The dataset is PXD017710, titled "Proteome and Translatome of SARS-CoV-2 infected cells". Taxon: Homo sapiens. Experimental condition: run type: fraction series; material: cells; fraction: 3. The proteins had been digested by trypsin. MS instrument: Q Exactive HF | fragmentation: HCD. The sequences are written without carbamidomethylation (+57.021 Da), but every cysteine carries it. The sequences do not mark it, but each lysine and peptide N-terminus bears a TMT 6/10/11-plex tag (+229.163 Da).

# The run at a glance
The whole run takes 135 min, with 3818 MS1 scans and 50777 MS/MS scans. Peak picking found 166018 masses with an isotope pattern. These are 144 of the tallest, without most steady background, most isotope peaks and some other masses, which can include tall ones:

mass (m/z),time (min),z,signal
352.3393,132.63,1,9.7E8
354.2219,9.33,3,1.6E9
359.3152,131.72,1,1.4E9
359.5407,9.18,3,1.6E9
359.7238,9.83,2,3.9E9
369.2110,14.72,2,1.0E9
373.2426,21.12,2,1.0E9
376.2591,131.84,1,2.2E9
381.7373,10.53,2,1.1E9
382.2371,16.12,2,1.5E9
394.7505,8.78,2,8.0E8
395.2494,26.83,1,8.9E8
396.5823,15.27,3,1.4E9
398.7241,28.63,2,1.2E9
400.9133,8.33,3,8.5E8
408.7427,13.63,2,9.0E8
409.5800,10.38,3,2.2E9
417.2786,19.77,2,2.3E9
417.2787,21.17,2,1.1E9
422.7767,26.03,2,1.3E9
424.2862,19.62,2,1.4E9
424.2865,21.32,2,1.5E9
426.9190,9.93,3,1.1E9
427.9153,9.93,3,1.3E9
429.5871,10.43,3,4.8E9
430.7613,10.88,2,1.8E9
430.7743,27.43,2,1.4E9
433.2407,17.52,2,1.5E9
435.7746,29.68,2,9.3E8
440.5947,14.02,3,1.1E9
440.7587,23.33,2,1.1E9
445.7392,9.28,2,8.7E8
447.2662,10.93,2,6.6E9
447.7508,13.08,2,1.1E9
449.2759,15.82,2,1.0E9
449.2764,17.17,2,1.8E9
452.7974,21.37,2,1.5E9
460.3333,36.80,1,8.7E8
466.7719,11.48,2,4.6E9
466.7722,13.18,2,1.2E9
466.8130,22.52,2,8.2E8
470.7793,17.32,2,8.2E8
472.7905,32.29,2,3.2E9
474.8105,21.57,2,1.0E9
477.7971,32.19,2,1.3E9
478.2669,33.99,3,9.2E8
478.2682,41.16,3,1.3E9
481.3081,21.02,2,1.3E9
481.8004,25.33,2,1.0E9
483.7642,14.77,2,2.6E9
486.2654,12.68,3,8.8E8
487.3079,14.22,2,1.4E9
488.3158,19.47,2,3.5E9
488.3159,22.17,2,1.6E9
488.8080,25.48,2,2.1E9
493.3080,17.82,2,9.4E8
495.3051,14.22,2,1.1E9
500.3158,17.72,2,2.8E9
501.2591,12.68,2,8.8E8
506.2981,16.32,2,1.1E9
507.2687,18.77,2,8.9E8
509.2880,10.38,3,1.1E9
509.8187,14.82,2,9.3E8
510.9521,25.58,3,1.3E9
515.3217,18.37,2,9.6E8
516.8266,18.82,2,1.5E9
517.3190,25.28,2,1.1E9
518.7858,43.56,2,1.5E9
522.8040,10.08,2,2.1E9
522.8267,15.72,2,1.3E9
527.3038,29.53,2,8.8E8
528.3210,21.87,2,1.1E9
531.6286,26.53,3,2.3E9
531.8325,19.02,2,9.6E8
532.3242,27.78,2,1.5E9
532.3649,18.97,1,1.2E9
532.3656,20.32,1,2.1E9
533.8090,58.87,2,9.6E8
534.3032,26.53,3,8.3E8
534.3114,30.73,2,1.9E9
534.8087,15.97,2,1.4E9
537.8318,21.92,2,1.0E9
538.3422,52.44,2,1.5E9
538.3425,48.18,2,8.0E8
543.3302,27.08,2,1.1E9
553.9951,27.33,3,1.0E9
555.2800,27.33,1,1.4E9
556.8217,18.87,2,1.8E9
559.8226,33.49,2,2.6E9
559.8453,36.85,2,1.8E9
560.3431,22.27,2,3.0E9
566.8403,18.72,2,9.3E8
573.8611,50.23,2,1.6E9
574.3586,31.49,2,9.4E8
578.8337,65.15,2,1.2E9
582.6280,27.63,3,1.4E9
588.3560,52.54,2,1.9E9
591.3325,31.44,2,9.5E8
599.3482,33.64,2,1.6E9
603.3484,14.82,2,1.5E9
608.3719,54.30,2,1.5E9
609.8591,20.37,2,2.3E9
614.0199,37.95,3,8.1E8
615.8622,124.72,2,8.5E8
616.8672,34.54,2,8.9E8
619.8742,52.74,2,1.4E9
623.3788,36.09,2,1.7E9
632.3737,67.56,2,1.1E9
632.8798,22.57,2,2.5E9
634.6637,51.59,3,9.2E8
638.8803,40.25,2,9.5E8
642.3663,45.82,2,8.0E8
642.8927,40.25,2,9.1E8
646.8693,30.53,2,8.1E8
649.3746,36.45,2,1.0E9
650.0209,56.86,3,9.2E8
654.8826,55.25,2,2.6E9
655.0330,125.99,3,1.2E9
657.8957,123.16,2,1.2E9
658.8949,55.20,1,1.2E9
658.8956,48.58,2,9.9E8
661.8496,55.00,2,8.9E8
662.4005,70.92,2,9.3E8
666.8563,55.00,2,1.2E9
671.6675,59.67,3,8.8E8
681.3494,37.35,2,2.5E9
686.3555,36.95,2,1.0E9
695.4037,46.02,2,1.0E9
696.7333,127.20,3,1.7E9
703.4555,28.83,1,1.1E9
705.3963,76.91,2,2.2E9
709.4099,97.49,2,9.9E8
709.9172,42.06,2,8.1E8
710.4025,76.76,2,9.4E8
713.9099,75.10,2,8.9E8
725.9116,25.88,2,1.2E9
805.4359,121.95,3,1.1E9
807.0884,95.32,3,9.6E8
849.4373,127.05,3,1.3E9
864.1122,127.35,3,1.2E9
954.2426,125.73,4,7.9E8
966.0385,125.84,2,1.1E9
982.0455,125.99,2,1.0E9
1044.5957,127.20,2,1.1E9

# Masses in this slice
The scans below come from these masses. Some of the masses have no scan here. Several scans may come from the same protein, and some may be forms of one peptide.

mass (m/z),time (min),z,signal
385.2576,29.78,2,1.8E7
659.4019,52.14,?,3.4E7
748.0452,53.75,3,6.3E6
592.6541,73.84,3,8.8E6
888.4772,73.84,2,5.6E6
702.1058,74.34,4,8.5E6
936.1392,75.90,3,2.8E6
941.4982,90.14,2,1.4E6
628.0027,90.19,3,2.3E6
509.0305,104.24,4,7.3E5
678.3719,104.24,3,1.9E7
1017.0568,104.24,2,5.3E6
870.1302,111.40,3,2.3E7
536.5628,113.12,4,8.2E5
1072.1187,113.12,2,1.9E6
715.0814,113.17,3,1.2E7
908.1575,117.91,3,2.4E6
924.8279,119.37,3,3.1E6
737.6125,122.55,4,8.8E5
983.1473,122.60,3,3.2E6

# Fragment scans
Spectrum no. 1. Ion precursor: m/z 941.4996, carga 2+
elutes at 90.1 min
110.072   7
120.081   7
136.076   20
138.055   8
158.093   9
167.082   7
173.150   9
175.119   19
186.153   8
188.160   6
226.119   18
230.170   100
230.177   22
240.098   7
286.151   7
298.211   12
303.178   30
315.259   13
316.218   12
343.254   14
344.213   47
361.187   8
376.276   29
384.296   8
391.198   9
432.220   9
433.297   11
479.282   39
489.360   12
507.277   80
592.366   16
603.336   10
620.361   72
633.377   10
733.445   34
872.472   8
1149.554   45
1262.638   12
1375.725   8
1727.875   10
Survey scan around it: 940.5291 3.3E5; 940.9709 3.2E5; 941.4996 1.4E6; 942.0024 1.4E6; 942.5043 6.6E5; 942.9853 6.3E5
Ranked matches:
1) NYLLPAGYSLEEQR (prob. 99%)
Fragment matches:
- 175.119: y1 +R
- 303.178: y2 +Q
- 432.220: y3 +E
- 1149.554: y10
- 1262.638: y11 +L
- 1375.725: y12 +L
- 344.213: b1 +N
- 507.277: b2 +Y
- 620.361: b3 +L
- 733.445: b4 +L
- 158.093: y1-NH3
- 286.151: y2-NH3
- 603.336: b3-NH3
- 316.218: a1
- 479.282: a2
- 592.366: a3
- 226.119: int PAG
- 136.076: imm Y
- 230.170: intact tag

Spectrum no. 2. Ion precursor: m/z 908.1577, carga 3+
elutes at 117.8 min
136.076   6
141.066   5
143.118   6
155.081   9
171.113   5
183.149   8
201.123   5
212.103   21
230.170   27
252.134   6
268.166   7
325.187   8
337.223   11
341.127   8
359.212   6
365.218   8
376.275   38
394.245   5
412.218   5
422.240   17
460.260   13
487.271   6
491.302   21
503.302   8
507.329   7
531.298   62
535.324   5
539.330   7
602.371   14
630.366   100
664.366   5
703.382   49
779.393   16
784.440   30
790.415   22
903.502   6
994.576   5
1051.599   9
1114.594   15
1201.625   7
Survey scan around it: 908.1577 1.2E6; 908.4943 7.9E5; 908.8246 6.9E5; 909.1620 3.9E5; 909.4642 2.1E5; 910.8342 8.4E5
Ranked matches:
1) ETAVPGPLGIEDISPNLSPDDK (prob. 99%)
Fragment matches:
- 376.275: y1 +K
- 491.302: y2 +D
- 703.382: y4 +PD
- 790.415: y5 +S
- 903.502: y6 +L
- 1114.594: y8 +PN
- 1201.625: y9 +S
- 359.212: b1 +E
- 460.260: b2 +T
- 531.298: b3 +A
- 630.366: b4 +V
- 784.440: b6 +PG
- 994.576: b8 +PL
- 1051.599: b9 +G
- 503.302: a3
- 602.371: a4
- 143.118: int AV-CO
- 155.081: int PG
- 171.113: int AV
- 201.123: int IS
- 212.103: int PN
- 252.134: int PGP
- 268.166: int AVP
- 325.187: int PNL
- 365.218: int PGPL
- 412.218: int ISPN
- 422.240: int PGPLG
- 535.324: int PGPLGI
- 230.170: intact tag

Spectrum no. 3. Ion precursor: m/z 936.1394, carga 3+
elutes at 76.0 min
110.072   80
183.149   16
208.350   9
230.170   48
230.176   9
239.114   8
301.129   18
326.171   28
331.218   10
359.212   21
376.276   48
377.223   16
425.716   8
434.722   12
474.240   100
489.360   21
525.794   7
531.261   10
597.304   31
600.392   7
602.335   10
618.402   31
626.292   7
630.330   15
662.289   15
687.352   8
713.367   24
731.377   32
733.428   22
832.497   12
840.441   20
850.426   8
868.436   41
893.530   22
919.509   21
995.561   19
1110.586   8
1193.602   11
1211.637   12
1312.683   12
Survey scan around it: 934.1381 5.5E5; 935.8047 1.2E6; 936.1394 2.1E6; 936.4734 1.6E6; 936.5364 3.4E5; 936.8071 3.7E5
Ranked matches:
1) EN[+0.9840]GVTHPIDYHTTDYVDEIK at M+1 (prob. 90%)
Fragment matches:
- 376.276: y1 +K
- 489.360: y2 +I
- 618.402: y3 +E
- 733.428: y4 +D
- 832.497: y5 +V
- 995.561: y6 +Y
- 1110.586: y7 +D
- 1211.637: y8 +T
- 1312.683: y9 +T
- 359.212: b1 +E
- 474.240: b2 +N[+0.9840]
- 531.261: b3 +G
- 630.330: b4 +V
- 731.377: b5 +T
- 868.436: b6 +H
- 434.722: b6^2+
- 1193.602: b9 +PID
- 597.304: b9^2+
- 600.392: y3-H2O
- 713.367: b5-H2O
- 850.426: b6-H2O
- 425.716: b6-H2O^2+
- 331.218: a1
- 602.335: a4
- 840.441: a6
- 239.114: int TH
- 301.129: int YH
- 326.171: int PID
- 626.292: int PIDYH
- 110.072: imm H
- 230.170: intact tag

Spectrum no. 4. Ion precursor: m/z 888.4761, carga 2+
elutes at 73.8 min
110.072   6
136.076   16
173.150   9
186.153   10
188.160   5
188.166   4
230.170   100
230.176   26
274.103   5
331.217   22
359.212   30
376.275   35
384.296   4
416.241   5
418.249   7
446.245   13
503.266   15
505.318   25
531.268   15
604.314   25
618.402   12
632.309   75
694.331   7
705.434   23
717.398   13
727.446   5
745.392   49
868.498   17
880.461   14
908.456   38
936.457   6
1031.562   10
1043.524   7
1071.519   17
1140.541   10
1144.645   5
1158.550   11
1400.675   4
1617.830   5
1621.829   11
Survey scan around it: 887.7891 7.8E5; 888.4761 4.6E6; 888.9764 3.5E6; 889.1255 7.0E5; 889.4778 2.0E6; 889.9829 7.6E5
Ranked matches:
1) ESGELYYSIEK (prob. 99%)
Fragment matches:
- 376.275: y1 +K
- 505.318: y2 +E
- 618.402: y3 +I
- 705.434: y4 +S
- 868.498: y5 +Y
- 1031.562: y6 +Y
- 1144.645: y7 +L
- 359.212: b1 +E
- 446.245: b2 +S
- 503.266: b3 +G
- 632.309: b4 +E
- 745.392: b5 +L
- 908.456: b6 +Y
- 1071.519: b7 +Y
- 1158.550: b8 +S
- 1400.675: b10 +IE
- 1140.541: b8-H2O
- 331.217: a1
- 418.249: a2
- 604.314: a4
- 717.398: a5
- 880.461: a6
- 1043.524: a7
- 274.103: int SGE
- 136.076: imm Y
- 230.170: intact tag

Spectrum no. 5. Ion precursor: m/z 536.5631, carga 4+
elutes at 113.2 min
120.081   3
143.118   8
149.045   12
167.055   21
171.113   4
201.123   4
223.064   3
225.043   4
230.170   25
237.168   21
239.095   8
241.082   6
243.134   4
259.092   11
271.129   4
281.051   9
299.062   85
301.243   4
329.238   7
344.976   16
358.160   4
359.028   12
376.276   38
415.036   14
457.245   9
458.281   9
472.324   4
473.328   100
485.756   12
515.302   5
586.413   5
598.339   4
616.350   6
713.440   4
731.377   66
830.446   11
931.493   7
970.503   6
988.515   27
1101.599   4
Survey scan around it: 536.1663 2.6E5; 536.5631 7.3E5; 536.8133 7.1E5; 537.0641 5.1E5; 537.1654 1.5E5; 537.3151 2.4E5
Ranked matches:
1) VEGTDVTGIEEVVIPK (prob. 99%)
Fragment matches:
- 376.276: y1 +K
- 473.328: y2 +P
- 237.168: y2^2+
- 586.413: y3 +I
- 329.238: b1 +V
- 458.281: b2 +E
- 515.302: b3 +G
- 616.350: b4 +T
- 731.377: b5 +D
- 830.446: b6 +V
- 931.493: b7 +T
- 988.515: b8 +G
- 1101.599: b9 +I
- 598.339: b4-H2O
- 970.503: b8-H2O
- 301.243: a1
- 143.118: int GI-CO
- 171.113: int GI
- 201.123: int VT
- 241.082: int EE-H2O
- 243.134: int IE
- 259.092: int EE
- 358.160: int EEV
- 230.170: intact tag

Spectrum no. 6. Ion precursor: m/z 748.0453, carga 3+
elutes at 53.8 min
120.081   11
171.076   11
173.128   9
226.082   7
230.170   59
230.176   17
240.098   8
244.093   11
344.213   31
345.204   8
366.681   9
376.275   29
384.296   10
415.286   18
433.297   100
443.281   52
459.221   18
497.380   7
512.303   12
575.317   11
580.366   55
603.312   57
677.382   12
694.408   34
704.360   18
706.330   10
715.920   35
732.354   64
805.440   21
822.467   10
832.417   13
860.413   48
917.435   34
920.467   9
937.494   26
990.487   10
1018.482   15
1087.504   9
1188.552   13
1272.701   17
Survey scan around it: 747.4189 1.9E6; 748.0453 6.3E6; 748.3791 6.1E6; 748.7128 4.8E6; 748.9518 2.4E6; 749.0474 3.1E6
Ranked matches:
1) NVCEQGTSTVDQNFGK (prob. 99%)
Fragment matches:
- 376.275: y1 +K
- 433.297: y2 +G
- 580.366: y3 +F
- 694.408: y4 +N
- 822.467: y5 +Q
- 937.494: y6 +D
- 344.213: b1 +N
- 443.281: b2 +V
- 603.312: b3 +C
- 732.354: b4 +E
- 860.413: b5 +Q
- 917.435: b6 +G
- 1018.482: b7 +T
- 677.382: y4-NH3
- 805.440: y5-NH3
- 920.467: y6-NH3
- 1087.504: b8-H2O
- 1188.552: b9-H2O
- 415.286: a2
- 575.317: a3
- 704.360: a4
- 832.417: a5
- 990.487: a7
- 244.093: int DQ
- 120.081: imm F
- 230.170: intact tag

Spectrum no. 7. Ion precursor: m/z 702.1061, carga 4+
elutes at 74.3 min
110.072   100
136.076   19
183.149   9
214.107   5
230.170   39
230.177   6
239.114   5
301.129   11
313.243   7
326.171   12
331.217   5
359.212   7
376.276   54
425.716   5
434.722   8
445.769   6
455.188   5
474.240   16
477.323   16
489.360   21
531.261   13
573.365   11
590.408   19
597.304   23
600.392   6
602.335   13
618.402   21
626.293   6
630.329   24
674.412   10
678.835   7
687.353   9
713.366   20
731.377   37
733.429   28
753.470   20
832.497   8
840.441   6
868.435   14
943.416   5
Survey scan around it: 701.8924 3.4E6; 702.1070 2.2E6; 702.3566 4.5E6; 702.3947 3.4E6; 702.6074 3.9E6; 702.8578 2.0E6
Ranked matches:
1) EN[+0.9840]GVTHPIDYHTTDYVDEIK (prob. 99%)
Fragment matches:
- 376.276: y1 +K
- 489.360: y2 +I
- 618.402: y3 +E
- 733.429: y4 +D
- 832.497: y5 +V
- 359.212: b1 +E
- 474.240: b2 +N[+0.9840]
- 531.261: b3 +G
- 630.329: b4 +V
- 731.377: b5 +T
- 868.435: b6 +H
- 434.722: b6^2+
- 597.304: b9^2+ +PID
- 678.835: b10^2+ +Y
- 600.392: y3-H2O
- 713.366: b5-H2O
- 425.716: b6-H2O^2+
- 331.217: a1
- 602.335: a4
- 840.441: a6
- 239.114: int TH
- 301.129: int YH
- 326.171: int PID
- 455.188: int HTTD
- 626.293: int PIDYH
- 110.072: imm H
- 136.076: imm Y
- 230.170: intact tag

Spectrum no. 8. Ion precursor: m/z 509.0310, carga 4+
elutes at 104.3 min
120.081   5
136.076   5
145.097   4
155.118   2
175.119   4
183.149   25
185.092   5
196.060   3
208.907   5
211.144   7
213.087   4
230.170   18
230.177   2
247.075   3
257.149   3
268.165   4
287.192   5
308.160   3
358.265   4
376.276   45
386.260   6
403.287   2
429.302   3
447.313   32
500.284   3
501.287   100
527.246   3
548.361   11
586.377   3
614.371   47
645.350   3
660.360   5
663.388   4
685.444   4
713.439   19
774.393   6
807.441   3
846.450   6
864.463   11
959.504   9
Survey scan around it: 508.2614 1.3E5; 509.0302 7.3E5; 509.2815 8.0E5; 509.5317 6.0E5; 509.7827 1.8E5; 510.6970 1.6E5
Ranked matches:
1) GVDIVMDPLGGSDTAK (prob. 99%)
Fragment matches:
- 376.276: y1 +K
- 447.313: y2 +A
- 548.361: y3 +T
- 663.388: y4 +D
- 807.441: y6 +GS
- 864.463: y7 +G
- 287.192: b1 +G
- 386.260: b2 +V
- 501.287: b3 +D
- 614.371: b4 +I
- 713.439: b5 +V
- 959.504: b7 +MD
- 429.302: y2-H2O
- 846.450: y7-H2O
- 358.265: a2
- 586.377: a4
- 685.444: a5
- 183.149: int PL-CO
- 185.092: int DP-CO
- 211.144: int PL
- 213.087: int DP
- 247.075: int MD
- 268.165: int PLG
- 527.246: int PLGGSD
- 230.170: intact tag

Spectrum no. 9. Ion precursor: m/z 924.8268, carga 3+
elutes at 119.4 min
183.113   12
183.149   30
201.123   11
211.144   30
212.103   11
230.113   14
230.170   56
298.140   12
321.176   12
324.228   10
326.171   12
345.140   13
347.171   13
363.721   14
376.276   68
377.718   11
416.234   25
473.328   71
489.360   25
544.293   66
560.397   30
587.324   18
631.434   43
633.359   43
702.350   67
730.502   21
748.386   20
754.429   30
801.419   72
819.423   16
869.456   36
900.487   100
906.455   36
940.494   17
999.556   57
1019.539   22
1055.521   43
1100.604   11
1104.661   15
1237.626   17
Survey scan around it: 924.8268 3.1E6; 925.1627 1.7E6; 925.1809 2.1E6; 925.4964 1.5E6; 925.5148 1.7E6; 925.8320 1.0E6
Ranked matches:
1) IEDDVVVTQDSPLILSADCPK (prob. 99%)
Fragment matches:
- 376.276: y1 +K
- 473.328: y2 +P
- 633.359: y3 +C
- 748.386: y4 +D
- 819.423: y5 +A
- 906.455: y6 +S
- 1019.539: y7 +L
- 587.324: b3 +IED
- 702.350: b4 +D
- 801.419: b5 +V
- 900.487: b6 +V
- 999.556: b7 +V
- 1100.604: b8 +T
- 183.113: int VT-H2O
- 183.149: int PL-CO
- 201.123: int VT
- 211.144: int PL
- 212.103: int TQ-H2O
- 230.113: int TQ
- 324.228: int PLI
- 345.140: int TQD
- 230.170: intact tag

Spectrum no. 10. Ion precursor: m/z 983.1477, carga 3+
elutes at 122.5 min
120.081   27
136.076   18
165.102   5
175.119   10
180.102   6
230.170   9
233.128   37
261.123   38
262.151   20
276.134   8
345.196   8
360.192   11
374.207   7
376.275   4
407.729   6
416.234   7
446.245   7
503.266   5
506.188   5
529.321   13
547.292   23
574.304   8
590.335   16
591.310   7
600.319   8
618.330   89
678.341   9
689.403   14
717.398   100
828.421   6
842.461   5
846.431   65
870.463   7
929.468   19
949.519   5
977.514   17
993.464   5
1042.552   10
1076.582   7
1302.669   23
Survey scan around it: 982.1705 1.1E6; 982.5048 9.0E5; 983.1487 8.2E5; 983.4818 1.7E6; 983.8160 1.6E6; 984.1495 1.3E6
Ranked matches:
1) DTTAVPYVFQDDPYLM[+15.9949]PASSLESR (prob. 99%)
Fragment matches:
- 175.119: y1 +R
- 262.151: y2 +S
- 591.310: y5 +SLE
- 678.341: y6 +S
- 846.431: y8 +PA
- 993.464: y9 +M[+15.9949]
- 345.196: b1 +D
- 446.245: b2 +T
- 547.292: b3 +T
- 618.330: b4 +A
- 717.398: b5 +V
- 977.514: b7 +PY
- 1076.582: b8 +V
- 828.421: y8-H2O
- 929.468: y9-CH4SO
- 1042.552: y10-CH4SO
- 1302.669: y12-CH4SO
- 600.319: b4-H2O
- 590.335: a4
- 689.403: a5
- 949.519: a7
- 233.128: int PY-CO
- 261.123: int PY
- 276.134: int FQ
- 360.192: int VPY
- 374.207: int PYL
- 506.188: int FQDD
- 120.081: imm F
- 136.076: imm Y
- 230.170: intact tag

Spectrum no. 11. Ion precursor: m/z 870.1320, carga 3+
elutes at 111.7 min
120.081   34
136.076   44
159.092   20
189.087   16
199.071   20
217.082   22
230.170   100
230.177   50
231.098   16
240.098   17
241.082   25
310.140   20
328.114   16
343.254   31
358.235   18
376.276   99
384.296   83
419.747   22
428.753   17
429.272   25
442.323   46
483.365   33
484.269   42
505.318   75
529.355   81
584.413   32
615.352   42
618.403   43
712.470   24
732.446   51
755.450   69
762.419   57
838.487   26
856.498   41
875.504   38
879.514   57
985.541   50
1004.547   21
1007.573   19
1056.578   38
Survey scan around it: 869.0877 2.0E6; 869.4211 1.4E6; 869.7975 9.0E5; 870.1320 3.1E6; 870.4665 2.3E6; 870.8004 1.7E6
Ranked matches:
1) LVSPETEASEESLQFNLEK (prob. 99%)
Fragment matches:
- 376.276: y1 +K
- 505.318: y2 +E
- 618.403: y3 +L
- 732.446: y4 +N
- 879.514: y5 +F
- 1007.573: y6 +Q
- 343.254: b1 +L
- 442.323: b2 +V
- 529.355: b3 +S
- 755.450: b5 +PE
- 856.498: b6 +T
- 985.541: b7 +E
- 1056.578: b8 +A
- 838.487: b6-H2O
- 189.087: int SE-CO
- 199.071: int SE-H2O
- 217.082: int SE
- 231.098: int ET
- 120.081: imm F
- 230.170: intact tag

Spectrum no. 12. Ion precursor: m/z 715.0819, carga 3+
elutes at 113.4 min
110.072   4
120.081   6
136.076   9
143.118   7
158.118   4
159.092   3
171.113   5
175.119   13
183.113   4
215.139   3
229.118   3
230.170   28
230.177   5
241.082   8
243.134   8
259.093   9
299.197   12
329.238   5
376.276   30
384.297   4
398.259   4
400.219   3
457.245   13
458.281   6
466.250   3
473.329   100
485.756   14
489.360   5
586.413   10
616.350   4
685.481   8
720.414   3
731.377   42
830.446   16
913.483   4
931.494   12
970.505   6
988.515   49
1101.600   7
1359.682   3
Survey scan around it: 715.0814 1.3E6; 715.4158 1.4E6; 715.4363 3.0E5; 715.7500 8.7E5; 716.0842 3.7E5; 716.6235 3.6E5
The same neutral mass as scan 5, at another charge and at about the same time. The peaks in common include scan 5's b5, b6, b7, b8, b9, y1, y2 and y3.
Ranked matches:
1) VEGTDVTGIEEVVIPK (prob. 99%)
Fragment matches:
- 376.276: y1 +K
- 473.329: y2 +P
- 586.413: y3 +I
- 685.481: y4 +V
- 329.238: b1 +V
- 458.281: b2 +E
- 616.350: b4 +GT
- 731.377: b5 +D
- 830.446: b6 +V
- 931.494: b7 +T
- 988.515: b8 +G
- 1101.600: b9 +I
- 1359.682: b11 +EE
- 913.483: b7-H2O
- 970.505: b8-H2O
- 143.118: int GI-CO
- 171.113: int GI
- 215.139: int IE-CO
- 229.118: int EV
- 241.082: int EE-H2O
- 243.134: int IE
- 259.093: int EE
- 230.170: intact tag

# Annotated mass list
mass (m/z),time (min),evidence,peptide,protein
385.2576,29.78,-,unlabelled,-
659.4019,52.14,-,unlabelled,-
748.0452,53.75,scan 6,NVCEQGTSTVDQNFGK,TP53BP1
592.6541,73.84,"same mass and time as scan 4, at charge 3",ESGELYYSIEK,TP53BP1
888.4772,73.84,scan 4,ESGELYYSIEK,TP53BP1
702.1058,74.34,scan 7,EN[+0.9840]GVTHPIDYHTTDYVDEIK,VAT1
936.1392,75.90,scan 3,EN[+0.9840]GVTHPIDYHTTDYVDEIK at M+1,VAT1
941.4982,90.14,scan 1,NYLLPAGYSLEEQR,TP53BP1
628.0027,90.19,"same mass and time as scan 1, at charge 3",NYLLPAGYSLEEQR,TP53BP1
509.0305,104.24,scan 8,GVDIVMDPLGGSDTAK,VAT1
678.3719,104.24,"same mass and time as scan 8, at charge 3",GVDIVMDPLGGSDTAK,VAT1
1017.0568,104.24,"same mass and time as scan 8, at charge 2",GVDIVMDPLGGSDTAK,VAT1
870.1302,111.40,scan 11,LVSPETEASEESLQFNLEK,TP53BP1
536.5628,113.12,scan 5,VEGTDVTGIEEVVIPK,PTCD3
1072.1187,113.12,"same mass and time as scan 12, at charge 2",VEGTDVTGIEEVVIPK,PTCD3
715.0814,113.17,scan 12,VEGTDVTGIEEVVIPK,PTCD3
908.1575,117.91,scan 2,ETAVPGPLGIEDISPNLSPDDK,TP53BP1
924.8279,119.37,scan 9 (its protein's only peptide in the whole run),IEDDVVVTQDSPLILSADCPK,XPNPEP3 (rests on one peptide)
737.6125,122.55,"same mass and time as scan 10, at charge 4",DTTAVPYVFQDDPYLM[+15.9949]PASSLESR,PTCD3
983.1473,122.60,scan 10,DTTAVPYVFQDDPYLM[+15.9949]PASSLESR,PTCD3

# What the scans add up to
- Scans 1, 2, 4, 6 and 11: 5 peptides of TP53-binding protein 1 (TP53BP1, Q12888). These scans cover residues 991-1009, 1176-1191, 1413-1434, 1564-1574 and 1845-1858 of its 1972 residues.
- Scans 3, 7 and 8: 2 peptides of Synaptic vesicle membrane protein VAT-1 homolog (VAT1, Q99536). These scans cover residues 231-250 and 256-271 of its 393 residues.
- Scans 5, 10 and 12: 2 peptides of Small ribosomal subunit protein mS39 (PTCD3, Q96EY7). These scans cover residues 46-61 and 81-104 of its 689 residues.